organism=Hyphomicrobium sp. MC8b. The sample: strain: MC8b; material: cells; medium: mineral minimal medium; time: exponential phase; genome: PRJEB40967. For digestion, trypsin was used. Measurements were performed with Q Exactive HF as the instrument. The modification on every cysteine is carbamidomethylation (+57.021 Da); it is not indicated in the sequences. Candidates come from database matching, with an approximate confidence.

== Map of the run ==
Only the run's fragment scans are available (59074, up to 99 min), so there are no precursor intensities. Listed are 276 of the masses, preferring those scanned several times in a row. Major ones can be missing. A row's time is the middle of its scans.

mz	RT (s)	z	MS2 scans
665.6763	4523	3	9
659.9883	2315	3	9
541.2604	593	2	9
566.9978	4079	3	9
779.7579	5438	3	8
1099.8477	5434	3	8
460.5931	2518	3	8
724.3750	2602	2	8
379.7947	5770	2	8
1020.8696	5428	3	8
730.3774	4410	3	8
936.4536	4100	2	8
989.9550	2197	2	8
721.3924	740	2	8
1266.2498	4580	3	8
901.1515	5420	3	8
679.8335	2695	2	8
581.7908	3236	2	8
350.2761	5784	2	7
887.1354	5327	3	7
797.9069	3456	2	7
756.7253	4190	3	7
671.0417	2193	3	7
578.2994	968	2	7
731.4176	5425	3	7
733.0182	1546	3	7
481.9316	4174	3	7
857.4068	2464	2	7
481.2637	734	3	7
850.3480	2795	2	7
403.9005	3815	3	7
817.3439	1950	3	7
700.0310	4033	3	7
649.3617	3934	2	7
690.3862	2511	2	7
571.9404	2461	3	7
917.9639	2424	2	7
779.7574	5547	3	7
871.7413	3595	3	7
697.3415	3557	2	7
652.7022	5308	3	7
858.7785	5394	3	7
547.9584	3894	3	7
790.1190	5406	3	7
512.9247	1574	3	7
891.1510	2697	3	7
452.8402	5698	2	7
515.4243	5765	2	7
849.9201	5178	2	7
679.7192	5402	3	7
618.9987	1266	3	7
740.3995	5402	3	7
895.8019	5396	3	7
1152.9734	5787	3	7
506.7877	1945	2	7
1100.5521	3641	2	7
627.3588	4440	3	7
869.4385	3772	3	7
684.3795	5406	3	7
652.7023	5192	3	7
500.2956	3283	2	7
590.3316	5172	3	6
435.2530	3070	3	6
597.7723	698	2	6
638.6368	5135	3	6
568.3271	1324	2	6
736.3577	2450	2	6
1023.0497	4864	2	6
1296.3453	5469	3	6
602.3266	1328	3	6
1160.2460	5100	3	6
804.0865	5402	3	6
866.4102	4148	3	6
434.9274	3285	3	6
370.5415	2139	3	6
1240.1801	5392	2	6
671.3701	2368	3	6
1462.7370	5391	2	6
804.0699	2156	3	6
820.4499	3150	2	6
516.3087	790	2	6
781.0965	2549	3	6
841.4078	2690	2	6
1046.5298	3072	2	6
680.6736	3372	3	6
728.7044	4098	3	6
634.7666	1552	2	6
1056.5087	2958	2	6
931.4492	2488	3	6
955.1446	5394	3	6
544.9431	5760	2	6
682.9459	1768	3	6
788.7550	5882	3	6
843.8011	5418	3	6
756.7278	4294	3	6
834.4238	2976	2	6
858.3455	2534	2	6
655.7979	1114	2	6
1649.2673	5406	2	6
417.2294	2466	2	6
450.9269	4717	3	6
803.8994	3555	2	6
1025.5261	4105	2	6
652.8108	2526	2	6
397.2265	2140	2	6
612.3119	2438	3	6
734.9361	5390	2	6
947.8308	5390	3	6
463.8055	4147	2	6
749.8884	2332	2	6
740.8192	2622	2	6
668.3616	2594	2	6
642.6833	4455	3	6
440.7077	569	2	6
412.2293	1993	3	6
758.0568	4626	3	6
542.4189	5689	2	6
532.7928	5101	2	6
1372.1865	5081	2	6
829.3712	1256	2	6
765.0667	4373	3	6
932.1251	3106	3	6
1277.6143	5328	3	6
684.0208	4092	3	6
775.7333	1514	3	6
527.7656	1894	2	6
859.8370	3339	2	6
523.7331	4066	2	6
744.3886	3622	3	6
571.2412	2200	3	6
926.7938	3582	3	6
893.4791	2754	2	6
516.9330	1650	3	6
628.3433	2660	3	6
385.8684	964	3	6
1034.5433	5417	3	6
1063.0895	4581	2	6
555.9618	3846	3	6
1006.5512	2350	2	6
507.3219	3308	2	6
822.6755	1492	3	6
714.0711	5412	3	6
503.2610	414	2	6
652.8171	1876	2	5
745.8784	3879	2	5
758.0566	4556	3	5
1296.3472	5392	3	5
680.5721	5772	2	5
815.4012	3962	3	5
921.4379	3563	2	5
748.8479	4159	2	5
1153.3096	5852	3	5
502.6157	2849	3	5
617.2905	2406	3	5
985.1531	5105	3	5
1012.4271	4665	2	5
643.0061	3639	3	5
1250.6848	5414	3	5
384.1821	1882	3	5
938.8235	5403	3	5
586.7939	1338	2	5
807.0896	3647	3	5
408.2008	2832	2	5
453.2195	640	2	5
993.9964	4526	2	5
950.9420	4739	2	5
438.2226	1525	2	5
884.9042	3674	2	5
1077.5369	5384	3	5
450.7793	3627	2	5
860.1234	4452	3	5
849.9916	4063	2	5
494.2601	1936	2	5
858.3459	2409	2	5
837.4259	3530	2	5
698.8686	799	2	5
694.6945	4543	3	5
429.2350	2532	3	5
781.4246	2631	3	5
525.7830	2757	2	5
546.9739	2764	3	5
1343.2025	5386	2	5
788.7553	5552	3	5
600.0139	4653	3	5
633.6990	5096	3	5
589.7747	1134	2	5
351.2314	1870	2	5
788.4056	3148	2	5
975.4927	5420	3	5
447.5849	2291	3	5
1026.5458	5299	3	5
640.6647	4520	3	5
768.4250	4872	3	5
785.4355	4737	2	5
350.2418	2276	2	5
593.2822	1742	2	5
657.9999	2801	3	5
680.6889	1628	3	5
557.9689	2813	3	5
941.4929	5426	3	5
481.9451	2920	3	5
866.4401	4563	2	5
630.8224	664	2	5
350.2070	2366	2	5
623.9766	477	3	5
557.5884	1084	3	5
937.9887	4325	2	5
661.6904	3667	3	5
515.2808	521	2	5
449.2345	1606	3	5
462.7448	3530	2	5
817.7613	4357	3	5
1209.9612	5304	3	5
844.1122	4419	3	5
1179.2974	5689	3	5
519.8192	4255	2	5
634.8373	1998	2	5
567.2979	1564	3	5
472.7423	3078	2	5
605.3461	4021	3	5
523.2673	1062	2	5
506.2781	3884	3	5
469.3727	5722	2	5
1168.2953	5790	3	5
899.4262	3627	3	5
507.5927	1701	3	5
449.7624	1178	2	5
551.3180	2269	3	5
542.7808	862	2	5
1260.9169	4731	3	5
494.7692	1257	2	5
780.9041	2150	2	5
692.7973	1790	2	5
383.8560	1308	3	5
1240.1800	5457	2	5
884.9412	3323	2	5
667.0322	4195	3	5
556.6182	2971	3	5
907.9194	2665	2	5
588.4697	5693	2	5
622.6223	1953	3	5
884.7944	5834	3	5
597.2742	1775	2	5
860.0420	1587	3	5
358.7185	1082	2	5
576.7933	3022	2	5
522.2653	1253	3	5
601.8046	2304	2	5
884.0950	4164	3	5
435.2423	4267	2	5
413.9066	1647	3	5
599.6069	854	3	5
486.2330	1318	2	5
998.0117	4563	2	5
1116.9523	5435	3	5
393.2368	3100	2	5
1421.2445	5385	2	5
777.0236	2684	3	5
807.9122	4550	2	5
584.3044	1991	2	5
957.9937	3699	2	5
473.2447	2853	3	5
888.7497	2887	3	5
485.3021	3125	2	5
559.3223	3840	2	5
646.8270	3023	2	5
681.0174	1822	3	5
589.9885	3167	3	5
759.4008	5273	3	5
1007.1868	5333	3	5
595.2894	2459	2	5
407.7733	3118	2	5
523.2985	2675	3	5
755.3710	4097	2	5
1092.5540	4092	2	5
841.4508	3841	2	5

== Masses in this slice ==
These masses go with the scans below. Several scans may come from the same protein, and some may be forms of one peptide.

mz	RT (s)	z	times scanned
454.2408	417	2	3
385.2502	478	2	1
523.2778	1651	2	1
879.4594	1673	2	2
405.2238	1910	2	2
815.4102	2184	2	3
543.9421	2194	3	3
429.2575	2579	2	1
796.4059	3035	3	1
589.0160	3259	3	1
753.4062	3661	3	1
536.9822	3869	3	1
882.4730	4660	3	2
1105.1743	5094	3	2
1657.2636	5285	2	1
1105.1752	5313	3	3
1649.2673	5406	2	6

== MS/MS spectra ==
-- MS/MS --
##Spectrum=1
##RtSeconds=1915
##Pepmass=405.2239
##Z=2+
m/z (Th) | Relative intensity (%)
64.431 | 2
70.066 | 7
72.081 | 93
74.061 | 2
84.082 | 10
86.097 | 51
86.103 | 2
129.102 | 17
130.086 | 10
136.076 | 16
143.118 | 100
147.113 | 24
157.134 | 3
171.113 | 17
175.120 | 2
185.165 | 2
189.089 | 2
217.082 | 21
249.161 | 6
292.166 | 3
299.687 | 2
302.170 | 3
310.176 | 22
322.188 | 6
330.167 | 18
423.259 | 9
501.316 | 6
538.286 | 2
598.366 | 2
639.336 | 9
Proposed sequence: AVTDLYK, probability 99%
Matched peaks: 147.113 is y1, 310.176 is y2, 423.259 is y3, 538.286 is y4, 639.336 is y5, 171.113 is b2, 129.102 is y1-H2O, 130.086 is y1-NH3, 292.166 is y2-H2O, 143.118 is a2, 189.089 is internal TD-CO, 217.082 is internal TD, 330.167 is internal TDL, 72.081 is immonium V, 74.061 is immonium T, 84.082 is immonium K-NH3, 86.097 is immonium L/I, 136.076 is immonium Y

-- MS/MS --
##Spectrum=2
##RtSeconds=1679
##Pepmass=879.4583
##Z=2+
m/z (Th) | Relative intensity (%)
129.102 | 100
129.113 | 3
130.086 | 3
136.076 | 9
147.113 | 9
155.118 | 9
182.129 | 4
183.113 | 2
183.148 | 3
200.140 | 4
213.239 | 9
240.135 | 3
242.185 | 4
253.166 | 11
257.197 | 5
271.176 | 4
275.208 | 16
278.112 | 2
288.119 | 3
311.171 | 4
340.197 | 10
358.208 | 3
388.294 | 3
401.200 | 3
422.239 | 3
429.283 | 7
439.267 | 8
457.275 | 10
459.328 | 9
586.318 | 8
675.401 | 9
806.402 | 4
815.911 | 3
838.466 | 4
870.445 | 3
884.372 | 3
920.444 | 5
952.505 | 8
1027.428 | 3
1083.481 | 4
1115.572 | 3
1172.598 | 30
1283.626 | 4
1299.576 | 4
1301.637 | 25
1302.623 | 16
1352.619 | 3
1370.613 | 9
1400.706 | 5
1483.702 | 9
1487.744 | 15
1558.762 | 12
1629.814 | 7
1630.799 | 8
Proposed sequence: not identified

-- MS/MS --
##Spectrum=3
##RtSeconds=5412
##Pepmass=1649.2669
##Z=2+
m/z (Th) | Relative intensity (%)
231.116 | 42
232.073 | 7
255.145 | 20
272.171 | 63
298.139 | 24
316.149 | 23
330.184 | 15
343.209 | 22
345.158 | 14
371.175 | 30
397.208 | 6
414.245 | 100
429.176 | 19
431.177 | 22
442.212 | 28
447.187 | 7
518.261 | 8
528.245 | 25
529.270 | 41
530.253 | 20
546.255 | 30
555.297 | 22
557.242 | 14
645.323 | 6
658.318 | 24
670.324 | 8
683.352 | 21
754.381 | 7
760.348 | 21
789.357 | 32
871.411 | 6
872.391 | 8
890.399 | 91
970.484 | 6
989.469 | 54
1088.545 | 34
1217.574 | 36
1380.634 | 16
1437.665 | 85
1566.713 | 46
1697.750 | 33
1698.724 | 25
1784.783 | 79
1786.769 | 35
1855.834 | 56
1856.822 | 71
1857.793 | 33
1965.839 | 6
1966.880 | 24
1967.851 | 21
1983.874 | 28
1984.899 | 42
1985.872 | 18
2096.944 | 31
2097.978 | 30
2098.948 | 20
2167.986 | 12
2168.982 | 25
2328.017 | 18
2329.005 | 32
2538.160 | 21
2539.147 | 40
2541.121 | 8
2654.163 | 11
Proposed sequence: VMVSEIDPICALQAAMEGYEVVTMEDAAPR at M+2, probability 65%; or VMVSEIDPICALQ[Deamidated]AAMEGYEVVTMEDAAPR at M+1, probability 25%
Matched peaks, taking the likeliest candidate: 272.171 is y2, 343.209 is y3, 414.245 is y4, 529.270 is y5, 658.318 is y6, 789.357 is y7, 890.399 is y8, 989.469 is y9, 1088.545 is y10, 1217.574 is y11, 1380.634 is y12, 1437.665 is y13, 1566.713 is y14, 1697.750 is y15, 1967.851 is y18, 231.116 is b2, 330.184 is b3, 546.255 is b5, 871.411 is b8, 255.145 is y2-NH3, 872.391 is y8-H2O, 528.245 is b5-H2O, 518.261 is a5, 232.073 is internal CA, 298.139 is internal VSE-H2O, 316.149 is internal VSE, 345.158 is internal ICA, 371.175 is internal PIC, 442.212 is internal PICA, 447.187 is internal MVSE, 555.297 is internal PICAL, 683.352 is internal PICALQ

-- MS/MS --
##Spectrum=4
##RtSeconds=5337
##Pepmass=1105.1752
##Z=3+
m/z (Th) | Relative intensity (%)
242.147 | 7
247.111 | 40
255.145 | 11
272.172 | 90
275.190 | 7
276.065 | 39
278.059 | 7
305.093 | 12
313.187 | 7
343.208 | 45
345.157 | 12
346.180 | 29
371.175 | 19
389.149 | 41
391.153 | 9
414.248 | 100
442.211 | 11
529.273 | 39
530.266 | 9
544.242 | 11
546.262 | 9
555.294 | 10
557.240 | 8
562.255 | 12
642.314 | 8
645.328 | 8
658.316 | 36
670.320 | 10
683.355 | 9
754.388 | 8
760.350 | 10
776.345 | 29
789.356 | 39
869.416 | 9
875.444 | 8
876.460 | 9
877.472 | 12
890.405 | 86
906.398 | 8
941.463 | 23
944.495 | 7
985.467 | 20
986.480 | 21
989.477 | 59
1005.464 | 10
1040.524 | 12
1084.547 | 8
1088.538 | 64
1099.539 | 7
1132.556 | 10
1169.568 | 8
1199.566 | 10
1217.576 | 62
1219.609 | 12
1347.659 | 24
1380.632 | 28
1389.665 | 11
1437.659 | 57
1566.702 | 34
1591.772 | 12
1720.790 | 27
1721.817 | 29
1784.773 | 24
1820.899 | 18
Proposed sequence: VM[Oxidation]VSEIDPICALQAAMEGYEVVTMEDAAPR at M+2, probability 90%
Matched peaks: 272.172 is y2, 343.208 is y3, 414.248 is y4, 529.273 is y5, 658.316 is y6, 789.356 is y7, 890.405 is y8, 989.477 is y9, 1088.538 is y10, 1217.576 is y11, 1380.632 is y12, 1437.659 is y13, 1566.702 is y14, 247.111 is b2, 346.180 is b3, 562.255 is b5, 255.145 is y2-NH3, 1199.566 is y11-H2O, 544.242 is b5-H2O, 869.416 is b8-H2O, 313.187 is internal ALQ, 345.157 is internal ICA, 371.175 is internal PIC, 389.149 is internal AMEG, 442.211 is internal PICA, 555.294 is internal PICAL, 683.355 is internal PICALQ

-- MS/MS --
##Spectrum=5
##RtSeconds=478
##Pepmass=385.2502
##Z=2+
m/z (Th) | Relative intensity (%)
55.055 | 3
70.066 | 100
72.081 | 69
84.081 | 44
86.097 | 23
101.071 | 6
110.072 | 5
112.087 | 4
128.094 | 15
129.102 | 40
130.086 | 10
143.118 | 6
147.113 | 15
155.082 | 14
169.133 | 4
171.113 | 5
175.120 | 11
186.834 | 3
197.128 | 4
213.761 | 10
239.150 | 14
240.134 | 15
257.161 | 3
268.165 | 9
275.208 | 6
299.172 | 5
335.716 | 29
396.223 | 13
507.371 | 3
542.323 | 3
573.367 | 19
Proposed sequence: unassigned

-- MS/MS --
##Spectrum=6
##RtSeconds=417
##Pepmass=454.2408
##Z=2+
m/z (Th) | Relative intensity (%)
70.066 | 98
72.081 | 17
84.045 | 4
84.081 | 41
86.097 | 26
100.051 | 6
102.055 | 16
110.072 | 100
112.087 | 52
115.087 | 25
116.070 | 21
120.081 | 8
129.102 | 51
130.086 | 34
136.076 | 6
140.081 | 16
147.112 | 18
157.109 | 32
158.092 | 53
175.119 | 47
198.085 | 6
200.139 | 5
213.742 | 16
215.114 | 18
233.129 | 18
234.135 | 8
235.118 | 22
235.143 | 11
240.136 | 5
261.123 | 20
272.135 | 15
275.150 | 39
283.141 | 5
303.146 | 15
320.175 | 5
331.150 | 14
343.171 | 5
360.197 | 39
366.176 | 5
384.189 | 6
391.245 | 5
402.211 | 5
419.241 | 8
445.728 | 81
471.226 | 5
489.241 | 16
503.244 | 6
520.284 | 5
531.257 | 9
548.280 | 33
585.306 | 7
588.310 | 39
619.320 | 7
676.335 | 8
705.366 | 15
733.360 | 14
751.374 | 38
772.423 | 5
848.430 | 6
Proposed sequence: RYVEAGGR, probability 99%
Matched peaks: 175.119 is y1, 360.197 is y4, 489.241 is y5, 588.310 is y6, 751.374 is y7, 320.175 is b2, 419.241 is b3, 548.280 is b4, 619.320 is b5, 676.335 is b6, 733.360 is b7, 157.109 is y1-H2O, 158.092 is y1-NH3, 215.114 is y2-NH3, 272.135 is y3-NH3, 343.171 is y4-NH3, 471.226 is y5-H2O, 303.146 is b2-NH3, 402.211 is b3-NH3, 531.257 is b4-NH3, 391.245 is a3, 520.284 is a4, 705.366 is a7, 445.728 is p-NH3++, 72.081 is immonium V, 84.045 is immonium E-H2O, 102.055 is immonium E, 112.087 is immonium R-NH3, 136.076 is immonium Y

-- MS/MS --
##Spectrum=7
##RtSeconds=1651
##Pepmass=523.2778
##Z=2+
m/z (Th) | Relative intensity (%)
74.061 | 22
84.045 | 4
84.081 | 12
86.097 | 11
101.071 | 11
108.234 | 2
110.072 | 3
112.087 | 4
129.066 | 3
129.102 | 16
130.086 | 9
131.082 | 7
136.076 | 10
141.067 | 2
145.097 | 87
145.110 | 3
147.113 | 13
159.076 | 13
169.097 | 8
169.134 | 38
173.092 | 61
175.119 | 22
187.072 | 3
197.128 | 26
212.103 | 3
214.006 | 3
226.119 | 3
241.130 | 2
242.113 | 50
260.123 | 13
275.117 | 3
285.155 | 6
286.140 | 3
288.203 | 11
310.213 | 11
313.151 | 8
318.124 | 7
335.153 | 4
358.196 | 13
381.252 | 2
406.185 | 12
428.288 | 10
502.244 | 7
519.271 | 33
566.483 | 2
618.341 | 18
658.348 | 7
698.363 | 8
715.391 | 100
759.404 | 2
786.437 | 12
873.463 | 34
Proposed sequence: TASAPVLACR, probability 99%
Matched peaks: 175.119 is y1, 335.153 is y2, 406.185 is y3, 519.271 is y4, 618.341 is y5, 715.391 is y6, 358.196 is y6++, 786.437 is y7, 873.463 is y8, 173.092 is b2, 260.123 is b3, 318.124 is y2-NH3, 502.244 is y4-NH3, 698.363 is y6-NH3, 242.113 is b3-H2O, 313.151 is b4-H2O, 74.061 is a1, 145.097 is a2, 131.082 is internal AS-CO, 141.067 is internal AS-H2O, 159.076 is internal AS, 169.097 is internal AP, 169.134 is internal PV-CO, 197.128 is internal PV, 310.213 is internal PVL, 381.252 is internal APVL, 86.097 is immonium L/I, 112.087 is immonium R-NH3

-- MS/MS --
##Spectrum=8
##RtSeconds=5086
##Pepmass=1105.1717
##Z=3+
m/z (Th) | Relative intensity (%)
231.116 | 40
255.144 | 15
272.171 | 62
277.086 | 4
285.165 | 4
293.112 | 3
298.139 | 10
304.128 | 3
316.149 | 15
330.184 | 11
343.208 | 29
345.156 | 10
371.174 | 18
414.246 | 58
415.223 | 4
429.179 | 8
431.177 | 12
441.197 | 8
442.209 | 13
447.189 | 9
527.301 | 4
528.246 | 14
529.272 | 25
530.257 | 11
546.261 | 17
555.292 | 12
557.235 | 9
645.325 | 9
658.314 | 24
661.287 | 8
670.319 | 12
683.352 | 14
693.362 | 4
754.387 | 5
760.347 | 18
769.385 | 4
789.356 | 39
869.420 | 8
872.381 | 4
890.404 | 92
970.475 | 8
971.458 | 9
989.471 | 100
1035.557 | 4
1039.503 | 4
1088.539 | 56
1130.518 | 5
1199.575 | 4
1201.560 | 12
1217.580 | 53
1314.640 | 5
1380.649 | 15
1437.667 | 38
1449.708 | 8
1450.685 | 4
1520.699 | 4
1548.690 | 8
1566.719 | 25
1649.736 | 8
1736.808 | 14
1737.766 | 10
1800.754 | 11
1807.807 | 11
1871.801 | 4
Proposed sequence: VMVSEIDPICALQ[Deamidated]AAM[Oxidation]EGYEVVTMEDAAPR at M+1, probability 50%; or VMVSEIDPICALQAAM[Oxidation]EGYEVVTMEDAAPR at M+2, probability 30%; or VMVSEIDP[Oxidation]ICALQAAMEGYEVVTMEDAAPR at M+2, probability 5%
Matched peaks, taking the likeliest candidate: 272.171 is y2, 343.208 is y3, 414.246 is y4, 529.272 is y5, 658.314 is y6, 789.356 is y7, 890.404 is y8, 989.471 is y9, 1088.539 is y10, 1217.580 is y11, 1380.649 is y12, 1437.667 is y13, 1566.719 is y14, 231.116 is b2, 330.184 is b3, 546.261 is b5, 255.144 is y2-NH3, 971.458 is y9-H2O, 1199.575 is y11-H2O, 1548.690 is y14-H2O, 1649.736 is y15-CH4SO, 528.246 is b5-H2O, 277.086 is internal M[Oxidation]E, 293.112 is internal YE, 298.139 is internal VSE-H2O, 316.149 is internal VSE, 345.156 is internal ICA, 371.174 is internal PIC, 442.209 is internal PICA, 447.189 is internal MVSE, 555.292 is internal PICAL

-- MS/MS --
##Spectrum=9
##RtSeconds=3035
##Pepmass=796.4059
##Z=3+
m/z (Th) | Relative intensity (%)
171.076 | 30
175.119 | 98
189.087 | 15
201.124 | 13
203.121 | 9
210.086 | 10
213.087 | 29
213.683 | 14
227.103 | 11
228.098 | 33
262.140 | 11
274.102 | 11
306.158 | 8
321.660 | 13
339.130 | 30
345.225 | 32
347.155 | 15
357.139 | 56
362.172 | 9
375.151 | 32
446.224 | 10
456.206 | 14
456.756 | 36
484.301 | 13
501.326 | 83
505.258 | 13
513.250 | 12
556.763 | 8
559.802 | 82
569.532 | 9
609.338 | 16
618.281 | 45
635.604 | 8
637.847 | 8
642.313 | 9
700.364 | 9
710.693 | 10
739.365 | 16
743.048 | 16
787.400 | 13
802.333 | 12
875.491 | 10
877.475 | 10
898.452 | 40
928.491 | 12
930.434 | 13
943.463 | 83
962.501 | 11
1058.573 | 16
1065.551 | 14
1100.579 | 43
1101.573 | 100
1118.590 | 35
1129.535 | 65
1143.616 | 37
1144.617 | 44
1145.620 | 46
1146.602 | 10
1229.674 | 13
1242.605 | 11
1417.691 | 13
Proposed sequence: SGEAADRDRLAIWFGPHCVAR at M+3, probability 90%
Matched peaks: 175.119 is y1, 345.225 is y3, 505.258 is y4, 642.313 is y5, 321.660 is y5++, 739.365 is y6, 943.463 is y8, 1129.535 is y9, 1242.605 is y10, 274.102 is b3, 802.333 is b8, 556.763 is y9-NH3++

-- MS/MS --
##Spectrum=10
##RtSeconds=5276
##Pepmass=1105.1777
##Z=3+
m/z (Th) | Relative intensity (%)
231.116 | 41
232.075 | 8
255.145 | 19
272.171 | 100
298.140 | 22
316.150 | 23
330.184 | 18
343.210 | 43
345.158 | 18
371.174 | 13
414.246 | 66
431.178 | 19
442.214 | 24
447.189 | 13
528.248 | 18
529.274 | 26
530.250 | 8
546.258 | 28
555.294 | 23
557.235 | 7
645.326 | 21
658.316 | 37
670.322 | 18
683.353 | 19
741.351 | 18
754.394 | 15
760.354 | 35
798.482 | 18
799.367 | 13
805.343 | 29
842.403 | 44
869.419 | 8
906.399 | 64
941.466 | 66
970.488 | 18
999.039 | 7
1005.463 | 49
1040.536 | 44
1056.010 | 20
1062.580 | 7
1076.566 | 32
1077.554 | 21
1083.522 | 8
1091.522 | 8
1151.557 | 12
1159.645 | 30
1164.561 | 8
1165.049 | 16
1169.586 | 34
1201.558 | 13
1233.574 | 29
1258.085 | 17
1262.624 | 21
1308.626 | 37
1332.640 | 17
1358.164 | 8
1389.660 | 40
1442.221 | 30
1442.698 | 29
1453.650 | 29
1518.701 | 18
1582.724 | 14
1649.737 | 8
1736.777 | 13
Proposed sequence: VMVSEIDPICALQ[Deamidated]AAMEGYEVVTM[Oxidation]EDAAPR at M+1, probability 70%; or VMVSEIDPICALQAAMEGYEVVTM[Oxidation]EDAAPR at M+2, probability 20%
Matched peaks, taking the likeliest candidate: 272.171 is y2, 343.210 is y3, 414.246 is y4, 529.274 is y5, 658.316 is y6, 805.343 is y7, 906.399 is y8, 1005.463 is y9, 1233.574 is y11, 1453.650 is y13, 1582.724 is y14, 231.116 is b2, 330.184 is b3, 546.258 is b5, 255.145 is y2-NH3, 741.351 is y7-CH4SO, 842.403 is y8-CH4SO, 941.466 is y9-CH4SO, 1040.536 is y10-CH4SO, 1169.586 is y11-CH4SO, 1332.640 is y12-CH4SO, 1389.660 is y13-CH4SO, 1518.701 is y14-CH4SO, 1649.737 is y15-CH4SO, 528.248 is b5-H2O, 298.140 is internal VSE-H2O, 316.150 is internal VSE, 345.158 is internal ICA, 371.174 is internal PIC, 442.214 is internal PICA, 447.189 is internal MVSE, 555.294 is internal PICAL

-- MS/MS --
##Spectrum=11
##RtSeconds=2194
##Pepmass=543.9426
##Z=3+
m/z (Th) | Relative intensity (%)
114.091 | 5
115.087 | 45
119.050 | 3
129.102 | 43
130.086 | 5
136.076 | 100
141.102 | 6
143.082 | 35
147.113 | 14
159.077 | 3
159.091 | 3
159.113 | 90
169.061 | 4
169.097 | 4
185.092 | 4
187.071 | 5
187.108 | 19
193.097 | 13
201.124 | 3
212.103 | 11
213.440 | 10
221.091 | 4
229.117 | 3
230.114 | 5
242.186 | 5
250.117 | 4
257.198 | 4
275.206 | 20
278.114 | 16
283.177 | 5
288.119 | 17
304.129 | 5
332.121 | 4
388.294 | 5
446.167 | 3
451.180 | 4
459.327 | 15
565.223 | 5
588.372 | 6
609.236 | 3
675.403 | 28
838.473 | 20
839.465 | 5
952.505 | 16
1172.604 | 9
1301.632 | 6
Proposed sequence: not identified

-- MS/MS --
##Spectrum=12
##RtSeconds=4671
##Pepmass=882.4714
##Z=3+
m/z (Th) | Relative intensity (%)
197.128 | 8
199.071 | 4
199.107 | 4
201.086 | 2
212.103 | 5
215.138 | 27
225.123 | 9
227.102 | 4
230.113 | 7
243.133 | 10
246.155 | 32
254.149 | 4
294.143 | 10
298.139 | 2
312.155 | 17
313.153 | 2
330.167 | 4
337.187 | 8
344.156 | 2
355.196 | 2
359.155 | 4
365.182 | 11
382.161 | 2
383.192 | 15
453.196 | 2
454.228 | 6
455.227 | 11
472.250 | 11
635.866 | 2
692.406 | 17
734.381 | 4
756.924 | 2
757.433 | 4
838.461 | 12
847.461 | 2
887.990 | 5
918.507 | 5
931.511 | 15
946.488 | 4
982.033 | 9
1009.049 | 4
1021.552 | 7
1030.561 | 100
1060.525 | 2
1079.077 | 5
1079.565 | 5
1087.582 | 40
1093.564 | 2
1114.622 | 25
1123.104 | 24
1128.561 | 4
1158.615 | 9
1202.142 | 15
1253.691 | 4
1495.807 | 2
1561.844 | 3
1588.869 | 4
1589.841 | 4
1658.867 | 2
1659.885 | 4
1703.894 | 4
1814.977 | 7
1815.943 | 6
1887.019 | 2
Proposed sequence: ELSAANPTSVYEIRPVALYVPEAR, probability 99%
Matched peaks: 246.155 is y2, 734.381 is y6, 847.461 is y7, 918.507 is y8, 1114.622 is y10, 635.866 is y11++, 692.406 is y12++, 756.924 is y13++, 838.461 is y14++, 887.990 is y15++, 931.511 is y16++, 982.033 is y17++, 1030.561 is y18++, 1123.104 is y20++, 1158.615 is y21++, 1202.142 is y22++, 243.133 is b2, 330.167 is b3, 1087.582 is b20++, 455.227 is y4-NH3, 1253.691 is y11-NH3, 1495.807 is y13-NH3, 1658.867 is y14-NH3, 1021.552 is y18-H2O++, 225.123 is b2-H2O, 312.155 is b3-H2O, 383.192 is b4-H2O, 454.228 is b5-H2O, 1079.077 is b20-NH3++, 215.138 is a2, 197.128 is internal PV, 199.107 is internal PT, 201.086 is internal EA, 212.103 is internal NP, 227.102 is internal PE, 230.113 is internal SAA, 298.139 is internal PEA, 344.156 is internal SAAN

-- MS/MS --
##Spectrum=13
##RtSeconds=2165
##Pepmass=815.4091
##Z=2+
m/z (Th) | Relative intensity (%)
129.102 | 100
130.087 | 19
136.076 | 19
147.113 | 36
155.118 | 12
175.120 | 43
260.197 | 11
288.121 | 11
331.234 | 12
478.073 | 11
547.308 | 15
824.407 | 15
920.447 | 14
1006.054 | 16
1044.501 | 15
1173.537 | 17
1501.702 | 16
Proposed sequence: no reliable match

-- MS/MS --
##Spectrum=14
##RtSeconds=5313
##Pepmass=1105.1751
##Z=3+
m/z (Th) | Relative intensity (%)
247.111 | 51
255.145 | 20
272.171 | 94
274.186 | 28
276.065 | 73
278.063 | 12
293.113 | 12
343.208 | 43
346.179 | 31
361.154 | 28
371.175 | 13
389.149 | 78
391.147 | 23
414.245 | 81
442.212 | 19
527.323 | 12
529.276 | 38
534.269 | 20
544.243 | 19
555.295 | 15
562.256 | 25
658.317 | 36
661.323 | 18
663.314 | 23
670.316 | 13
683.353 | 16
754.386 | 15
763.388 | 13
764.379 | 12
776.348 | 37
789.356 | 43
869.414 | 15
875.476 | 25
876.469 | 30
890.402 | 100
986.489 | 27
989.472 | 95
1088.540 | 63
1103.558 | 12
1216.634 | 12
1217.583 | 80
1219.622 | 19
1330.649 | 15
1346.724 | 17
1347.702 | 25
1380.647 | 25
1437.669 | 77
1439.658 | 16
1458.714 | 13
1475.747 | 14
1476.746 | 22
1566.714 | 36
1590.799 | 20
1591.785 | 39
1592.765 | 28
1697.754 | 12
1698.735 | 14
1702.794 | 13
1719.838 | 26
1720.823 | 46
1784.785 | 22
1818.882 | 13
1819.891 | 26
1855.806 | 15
Proposed sequence: VM[Oxidation]VSEIDPICALQ[Deamidated]AAMEGYEVVTMEDAAPR at M+1, probability 65%; or VM[Oxidation]VSEIDPICALQAAMEGYEVVTMEDAAPR at M+2, probability 25%
Matched peaks, taking the likeliest candidate: 272.171 is y2, 343.208 is y3, 414.245 is y4, 529.276 is y5, 658.317 is y6, 789.356 is y7, 890.402 is y8, 989.472 is y9, 1088.540 is y10, 1217.583 is y11, 1380.647 is y12, 1437.669 is y13, 1566.714 is y14, 1697.754 is y15, 247.111 is b2, 346.179 is b3, 562.256 is b5, 255.145 is y2-NH3, 544.243 is b5-H2O, 869.414 is b8-H2O, 293.113 is internal YE, 371.175 is internal PIC, 389.149 is internal AMEG, 442.212 is internal PICA, 555.295 is internal PICAL

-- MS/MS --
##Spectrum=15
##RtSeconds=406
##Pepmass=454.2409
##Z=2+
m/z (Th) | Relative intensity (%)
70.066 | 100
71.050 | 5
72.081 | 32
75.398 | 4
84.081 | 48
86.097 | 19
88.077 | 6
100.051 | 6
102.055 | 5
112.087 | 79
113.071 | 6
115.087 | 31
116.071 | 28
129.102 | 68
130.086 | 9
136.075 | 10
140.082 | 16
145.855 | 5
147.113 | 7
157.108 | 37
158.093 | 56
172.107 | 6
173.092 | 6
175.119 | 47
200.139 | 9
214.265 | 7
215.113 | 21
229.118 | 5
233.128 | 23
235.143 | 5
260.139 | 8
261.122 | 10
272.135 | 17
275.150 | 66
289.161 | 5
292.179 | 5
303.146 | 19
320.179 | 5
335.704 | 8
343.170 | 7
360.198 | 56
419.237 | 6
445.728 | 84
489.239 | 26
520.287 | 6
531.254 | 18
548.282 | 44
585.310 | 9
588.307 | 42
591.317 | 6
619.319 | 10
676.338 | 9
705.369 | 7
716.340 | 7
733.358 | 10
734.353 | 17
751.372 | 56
The same precursor as scan 6 and at about the same time. The peaks in common include scan 6's b5, b6, b7, y1, y4, y5, y6 and y7.
Proposed sequence: RYVEAGGR, probability 99%
Matched peaks: 175.119 is y1, 289.161 is y3, 360.198 is y4, 489.239 is y5, 588.307 is y6, 751.372 is y7, 419.237 is b3, 548.282 is b4, 619.319 is b5, 676.338 is b6, 733.358 is b7, 157.108 is y1-H2O, 158.093 is y1-NH3, 215.113 is y2-NH3, 272.135 is y3-NH3, 343.170 is y4-NH3, 734.353 is y7-NH3, 303.146 is b2-NH3, 531.254 is b4-NH3, 716.340 is b7-NH3, 292.179 is a2, 520.287 is a4, 705.369 is a7, 445.728 is p-NH3++, 229.118 is internal VE, 72.081 is immonium V, 102.055 is immonium E, 112.087 is immonium R-NH3, 136.075 is immonium Y

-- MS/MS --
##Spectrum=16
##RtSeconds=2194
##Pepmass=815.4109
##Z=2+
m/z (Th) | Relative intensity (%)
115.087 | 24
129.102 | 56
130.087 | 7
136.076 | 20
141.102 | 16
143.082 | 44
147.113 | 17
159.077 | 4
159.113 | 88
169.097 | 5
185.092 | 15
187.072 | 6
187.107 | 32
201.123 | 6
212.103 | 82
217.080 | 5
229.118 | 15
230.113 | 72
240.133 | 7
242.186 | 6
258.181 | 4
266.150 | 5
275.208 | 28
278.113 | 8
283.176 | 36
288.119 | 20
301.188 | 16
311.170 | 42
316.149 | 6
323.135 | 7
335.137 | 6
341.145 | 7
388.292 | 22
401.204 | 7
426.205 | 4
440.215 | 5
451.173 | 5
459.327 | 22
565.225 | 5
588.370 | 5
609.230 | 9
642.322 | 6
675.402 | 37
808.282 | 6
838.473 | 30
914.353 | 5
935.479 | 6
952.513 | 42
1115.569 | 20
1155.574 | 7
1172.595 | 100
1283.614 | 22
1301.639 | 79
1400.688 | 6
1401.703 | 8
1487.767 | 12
Proposed sequence: unassigned

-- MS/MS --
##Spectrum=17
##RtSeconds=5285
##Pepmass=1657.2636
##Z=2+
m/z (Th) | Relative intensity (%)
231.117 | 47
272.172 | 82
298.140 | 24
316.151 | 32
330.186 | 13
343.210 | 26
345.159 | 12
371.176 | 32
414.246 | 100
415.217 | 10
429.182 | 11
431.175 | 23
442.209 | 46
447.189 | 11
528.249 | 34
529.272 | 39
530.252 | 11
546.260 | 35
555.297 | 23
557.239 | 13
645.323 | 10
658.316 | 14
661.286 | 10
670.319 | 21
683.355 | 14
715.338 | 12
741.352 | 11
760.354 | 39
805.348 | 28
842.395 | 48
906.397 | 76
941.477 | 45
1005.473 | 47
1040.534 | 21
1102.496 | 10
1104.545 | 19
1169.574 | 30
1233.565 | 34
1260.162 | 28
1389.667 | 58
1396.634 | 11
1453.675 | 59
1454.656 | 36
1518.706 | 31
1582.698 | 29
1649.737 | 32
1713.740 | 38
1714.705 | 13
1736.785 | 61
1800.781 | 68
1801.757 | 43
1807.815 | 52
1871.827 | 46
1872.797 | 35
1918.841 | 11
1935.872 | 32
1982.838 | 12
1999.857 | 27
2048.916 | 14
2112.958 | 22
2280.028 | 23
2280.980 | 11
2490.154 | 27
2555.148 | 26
Proposed sequence: VMVSEIDPICALQ[Deamidated]AAMEGYEVVTM[Oxidation]EDAAPR at M+1, probability 65%; or VMVSEIDPICALQAAMEGYEVVTM[Oxidation]EDAAPR at M+2, probability 25%
Matched peaks, taking the likeliest candidate: 272.172 is y2, 343.210 is y3, 414.246 is y4, 529.272 is y5, 658.316 is y6, 805.348 is y7, 906.397 is y8, 1005.473 is y9, 1104.545 is y10, 1233.565 is y11, 1396.634 is y12, 1453.675 is y13, 1582.698 is y14, 1713.740 is y15, 231.117 is b2, 330.186 is b3, 546.260 is b5, 741.352 is y7-CH4SO, 1040.534 is y10-CH4SO, 1169.574 is y11-CH4SO, 1389.667 is y13-CH4SO, 1518.706 is y14-CH4SO, 528.249 is b5-H2O, 2490.154 is b23-H2O, 298.140 is internal VSE-H2O, 316.151 is internal VSE, 345.159 is internal ICA, 371.176 is internal PIC, 442.209 is internal PICA, 447.189 is internal MVSE, 555.297 is internal PICAL

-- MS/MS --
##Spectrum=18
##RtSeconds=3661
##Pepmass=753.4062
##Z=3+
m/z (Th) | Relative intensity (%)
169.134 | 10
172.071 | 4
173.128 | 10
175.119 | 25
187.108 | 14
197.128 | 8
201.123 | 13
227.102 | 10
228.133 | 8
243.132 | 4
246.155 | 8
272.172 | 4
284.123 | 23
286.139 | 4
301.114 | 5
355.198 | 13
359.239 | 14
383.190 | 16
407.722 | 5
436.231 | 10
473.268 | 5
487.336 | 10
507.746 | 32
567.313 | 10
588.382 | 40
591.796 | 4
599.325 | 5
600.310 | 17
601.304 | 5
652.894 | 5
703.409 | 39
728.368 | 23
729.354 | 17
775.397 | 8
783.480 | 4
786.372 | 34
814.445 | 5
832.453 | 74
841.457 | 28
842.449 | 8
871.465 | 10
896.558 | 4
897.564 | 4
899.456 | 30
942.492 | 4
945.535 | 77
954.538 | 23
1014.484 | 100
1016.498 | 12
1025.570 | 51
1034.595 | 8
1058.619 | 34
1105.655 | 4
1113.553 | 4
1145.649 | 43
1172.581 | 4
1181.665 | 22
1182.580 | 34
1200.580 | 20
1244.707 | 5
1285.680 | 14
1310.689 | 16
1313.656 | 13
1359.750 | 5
Proposed sequence: VQRTDEGIDISLLEDSKLAR, probability 95%
Matched peaks: 175.119 is y1, 246.155 is y2, 359.239 is y3, 487.336 is y4, 1359.750 is y12, 228.133 is b2, 600.310 is b5, 729.354 is b6, 786.372 is b7, 899.456 is b8, 1014.484 is b9, 507.746 is b9++, 871.465 is a8, 286.139 is internal GID

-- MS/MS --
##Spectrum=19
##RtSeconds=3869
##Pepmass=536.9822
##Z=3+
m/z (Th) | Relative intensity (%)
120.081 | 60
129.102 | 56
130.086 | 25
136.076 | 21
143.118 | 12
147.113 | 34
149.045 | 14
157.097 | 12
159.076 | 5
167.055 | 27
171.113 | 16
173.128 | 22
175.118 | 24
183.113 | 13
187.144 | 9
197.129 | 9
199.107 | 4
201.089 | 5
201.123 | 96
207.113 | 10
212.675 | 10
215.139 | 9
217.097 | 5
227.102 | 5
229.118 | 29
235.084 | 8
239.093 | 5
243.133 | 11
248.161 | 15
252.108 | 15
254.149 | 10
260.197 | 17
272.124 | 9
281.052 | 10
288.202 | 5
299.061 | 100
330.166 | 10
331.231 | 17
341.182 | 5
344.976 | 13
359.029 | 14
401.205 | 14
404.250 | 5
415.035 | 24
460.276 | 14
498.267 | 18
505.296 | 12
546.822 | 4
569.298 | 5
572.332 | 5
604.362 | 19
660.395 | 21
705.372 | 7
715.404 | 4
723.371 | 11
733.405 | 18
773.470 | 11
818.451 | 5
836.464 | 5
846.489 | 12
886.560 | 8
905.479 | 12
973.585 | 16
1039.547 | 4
Proposed sequence: LGTINHSLLSIEALK, probability 99%
Matched peaks: 147.113 is y1, 260.197 is y2, 331.231 is y3, 460.276 is y4, 660.395 is y6, 773.470 is y7, 886.560 is y8, 973.585 is y9, 171.113 is b2, 723.371 is b7, 836.464 is b8, 129.102 is y1-H2O, 130.086 is y1-NH3, 546.822 is y10-H2O++, 254.149 is b3-H2O, 705.372 is b7-H2O, 818.451 is b8-H2O, 143.118 is a2, 330.166 is internal SIE, 401.205 is internal SIEA
Likely interfering peptide: DLLEVTGVTK, charge 2, m/z 537.81; its peaks: 229.118 is b2, 248.161 is y2, 404.250 is y4, 505.296 is y5, 604.362 is y6, 733.405 is y7, 846.489 is y8

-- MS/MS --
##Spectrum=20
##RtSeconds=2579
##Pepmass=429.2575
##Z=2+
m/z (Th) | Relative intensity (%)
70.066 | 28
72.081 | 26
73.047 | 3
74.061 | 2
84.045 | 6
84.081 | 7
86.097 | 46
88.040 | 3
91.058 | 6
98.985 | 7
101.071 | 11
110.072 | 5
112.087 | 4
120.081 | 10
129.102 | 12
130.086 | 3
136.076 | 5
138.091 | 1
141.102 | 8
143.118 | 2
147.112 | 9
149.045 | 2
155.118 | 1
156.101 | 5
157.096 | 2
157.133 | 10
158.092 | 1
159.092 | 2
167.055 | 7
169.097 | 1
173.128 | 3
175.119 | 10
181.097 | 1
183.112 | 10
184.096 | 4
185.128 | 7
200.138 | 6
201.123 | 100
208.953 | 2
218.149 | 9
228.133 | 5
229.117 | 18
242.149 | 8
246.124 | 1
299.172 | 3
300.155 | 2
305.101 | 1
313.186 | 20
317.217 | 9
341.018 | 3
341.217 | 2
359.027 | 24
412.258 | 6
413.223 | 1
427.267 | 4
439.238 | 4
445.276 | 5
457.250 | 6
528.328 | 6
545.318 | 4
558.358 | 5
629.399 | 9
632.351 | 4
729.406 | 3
Proposed sequence: DLAIQVAK, probability 95%
Matched peaks: 147.112 is y1, 218.149 is y2, 317.217 is y3, 445.276 is y4, 558.358 is y5, 629.399 is y6, 229.117 is b2, 300.155 is b3, 129.102 is y1-H2O, 130.086 is y1-NH3, 200.138 is y2-H2O, 427.267 is y4-H2O, 88.040 is a1, 201.123 is a2, 157.133 is internal LA-CO, 185.128 is internal LA, 228.133 is internal QV, 242.149 is internal IQ, 299.172 is internal QVA, 313.186 is internal AIQ, 341.217 is internal IQV, 412.258 is internal AIQV, 72.081 is immonium V, 84.045 is immonium Q-NH3, 84.081 is immonium K-NH3, 86.097 is immonium L/I, 101.071 is immonium Q
Likely interfering peptide: RAGATVPSWLAR, charge 3, m/z 428.91; its peaks: 175.119 is y1, 457.250 is b5, 545.318 is y4, 632.351 is y5, 729.406 is y6

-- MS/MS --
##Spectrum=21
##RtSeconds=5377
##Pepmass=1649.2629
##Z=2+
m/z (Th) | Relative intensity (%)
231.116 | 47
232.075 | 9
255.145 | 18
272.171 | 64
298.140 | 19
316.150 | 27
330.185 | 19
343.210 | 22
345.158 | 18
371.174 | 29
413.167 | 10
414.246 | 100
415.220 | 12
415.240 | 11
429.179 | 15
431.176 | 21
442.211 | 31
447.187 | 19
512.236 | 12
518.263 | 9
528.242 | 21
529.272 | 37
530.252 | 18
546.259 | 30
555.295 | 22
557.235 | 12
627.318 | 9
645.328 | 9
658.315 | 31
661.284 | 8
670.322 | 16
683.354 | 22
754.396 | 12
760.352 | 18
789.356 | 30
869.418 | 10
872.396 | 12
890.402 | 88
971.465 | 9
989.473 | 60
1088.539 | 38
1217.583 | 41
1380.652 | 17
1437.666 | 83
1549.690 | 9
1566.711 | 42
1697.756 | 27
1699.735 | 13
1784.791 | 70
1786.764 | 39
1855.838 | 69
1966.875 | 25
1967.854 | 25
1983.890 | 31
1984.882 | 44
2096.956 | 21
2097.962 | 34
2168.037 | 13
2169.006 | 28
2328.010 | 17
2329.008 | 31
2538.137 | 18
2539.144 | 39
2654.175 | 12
Proposed sequence: VMVSEIDPICALQAAMEGYEVVTMEDAAPR at M+2, probability 50%; or VMVSEIDPICALQ[Deamidated]AAMEGYEVVTMEDAAPR at M+1, probability 40%
Matched peaks, taking the likeliest candidate: 272.171 is y2, 343.210 is y3, 414.246 is y4, 529.272 is y5, 658.315 is y6, 789.356 is y7, 890.402 is y8, 989.473 is y9, 1088.539 is y10, 1217.583 is y11, 1380.652 is y12, 1437.666 is y13, 1566.711 is y14, 1697.756 is y15, 231.116 is b2, 330.185 is b3, 546.259 is b5, 255.145 is y2-NH3, 872.396 is y8-H2O, 971.465 is y9-H2O, 1549.690 is y14-NH3, 518.263 is a5, 232.075 is internal CA, 298.140 is internal VSE-H2O, 316.150 is internal VSE, 345.158 is internal ICA, 371.174 is internal PIC, 442.211 is internal PICA, 447.187 is internal MVSE, 555.295 is internal PICAL, 683.354 is internal PICALQ

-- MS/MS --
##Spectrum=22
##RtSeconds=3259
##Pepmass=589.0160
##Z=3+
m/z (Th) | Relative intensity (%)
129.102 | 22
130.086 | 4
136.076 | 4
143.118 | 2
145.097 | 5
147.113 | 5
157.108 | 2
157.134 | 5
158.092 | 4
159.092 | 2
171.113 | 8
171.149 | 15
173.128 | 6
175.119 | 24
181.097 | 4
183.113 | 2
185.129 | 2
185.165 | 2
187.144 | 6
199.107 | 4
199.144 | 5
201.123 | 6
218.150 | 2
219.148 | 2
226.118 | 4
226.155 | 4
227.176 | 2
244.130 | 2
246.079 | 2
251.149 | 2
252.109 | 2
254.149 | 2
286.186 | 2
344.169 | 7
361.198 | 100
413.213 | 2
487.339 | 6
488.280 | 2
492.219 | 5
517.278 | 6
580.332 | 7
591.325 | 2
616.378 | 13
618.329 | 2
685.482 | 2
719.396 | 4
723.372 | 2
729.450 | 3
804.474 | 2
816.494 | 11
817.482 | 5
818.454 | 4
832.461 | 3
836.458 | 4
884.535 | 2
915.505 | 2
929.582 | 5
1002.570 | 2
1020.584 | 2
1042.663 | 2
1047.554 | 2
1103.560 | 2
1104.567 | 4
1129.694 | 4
Against scan 19, the neutral mass is about 156.10 Da heavier. The peaks in common include that scan's b2, b7 and b8. Shifted by that mass: scan 19's y3 to 487.339 (y4 here), y4 to 616.378 (y5 here), y6 to 816.494 (y7 here), y7 to 929.582 (y8 here), y8 to 1042.663 (y9 here).
Proposed sequence: LGTINHSLLSIEALKR, probability 99%
Matched peaks: 175.119 is y1, 487.339 is y4, 616.378 is y5, 816.494 is y7, 929.582 is y8, 1042.663 is y9, 1129.694 is y10, 171.113 is b2, 723.372 is b7, 836.458 is b8, 157.108 is y1-H2O, 158.092 is y1-NH3, 286.186 is y2-NH3, 254.149 is b3-H2O, 818.454 is b8-H2O, 143.118 is a2

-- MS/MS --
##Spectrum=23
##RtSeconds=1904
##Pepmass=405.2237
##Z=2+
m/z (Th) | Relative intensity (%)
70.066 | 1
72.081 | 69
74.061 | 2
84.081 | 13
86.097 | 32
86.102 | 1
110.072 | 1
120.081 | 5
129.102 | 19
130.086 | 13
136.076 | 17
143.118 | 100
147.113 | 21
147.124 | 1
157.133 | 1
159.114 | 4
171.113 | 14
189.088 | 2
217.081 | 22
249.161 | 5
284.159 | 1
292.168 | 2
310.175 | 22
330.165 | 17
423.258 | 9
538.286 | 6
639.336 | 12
The same precursor as scan 1 and at about the same time. Recurring here: scan 1's b2, y1, y2, y3, y4 and y5.
Proposed sequence: AVTDLYK, probability 99%
Matched peaks: 147.113 is y1, 310.175 is y2, 423.258 is y3, 538.286 is y4, 639.336 is y5, 171.113 is b2, 129.102 is y1-H2O, 130.086 is y1-NH3, 143.118 is a2, 189.088 is internal TD-CO, 217.081 is internal TD, 330.165 is internal TDL, 72.081 is immonium V, 74.061 is immonium T, 84.081 is immonium K-NH3, 86.097 is immonium L/I, 136.076 is immonium Y

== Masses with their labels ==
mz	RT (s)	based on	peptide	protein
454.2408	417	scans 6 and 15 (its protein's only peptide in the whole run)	RYVEAGGR	3-hydroxybutyrate dehydrogenase (N0B4G4) (rests on one peptide)
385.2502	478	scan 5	unassigned	-
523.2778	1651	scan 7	TASAPVLACR	argJ
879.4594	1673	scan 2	unassigned	-
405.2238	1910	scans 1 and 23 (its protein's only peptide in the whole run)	AVTDLYK	Polyketide cyclase/dehydrase (N0B5Z0) (rests on one peptide)
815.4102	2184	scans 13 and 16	unassigned	-
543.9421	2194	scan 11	unassigned	-
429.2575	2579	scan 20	DLAIQVAK	argJ
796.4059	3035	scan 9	SGEAADRDRLAIWFGPHCVAR at M+3	argJ
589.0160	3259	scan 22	LGTINHSLLSIEALKR	bioD
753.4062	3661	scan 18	VQRTDEGIDISLLEDSKLAR	-
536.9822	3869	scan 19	LGTINHSLLSIEALK	bioD
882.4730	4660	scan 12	ELSAANPTSVYEIRPVALYVPEAR	YCII-related domain-containing protein (N0B4Y2)
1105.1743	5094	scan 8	VMVSEIDPICALQ[Deamidated]AAM[Oxidation]EGYEVVTMEDAAPR at M+1 (modification uncertain)	-
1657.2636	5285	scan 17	VMVSEIDPICALQ[Deamidated]AAMEGYEVVTM[Oxidation]EDAAPR at M+1 (uncertain)	-
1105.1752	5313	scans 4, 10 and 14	VM[Oxidation]VSEIDPICALQAAMEGYEVVTMEDAAPR at M+2	-
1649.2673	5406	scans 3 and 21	VMVSEIDPICALQAAMEGYEVVTMEDAAPR at M+2 (uncertain)	-

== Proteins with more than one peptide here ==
- Scans 7, 9 and 20: 3 peptides of Arginine biosynthesis bifunctional protein ArgJ (argJ, A0A1I7NS12, Hyphomicrobium facile). These scans cover residues 61-70, 277-284 and 340-360 of its 415 residues.
- Scans 19 and 22: 2 peptides of ATP-dependent dethiobiotin synthetase BioD (bioD, A0A1I7NS32, Hyphomicrobium facile). These scans cover residues 134-149 of its 215 residues.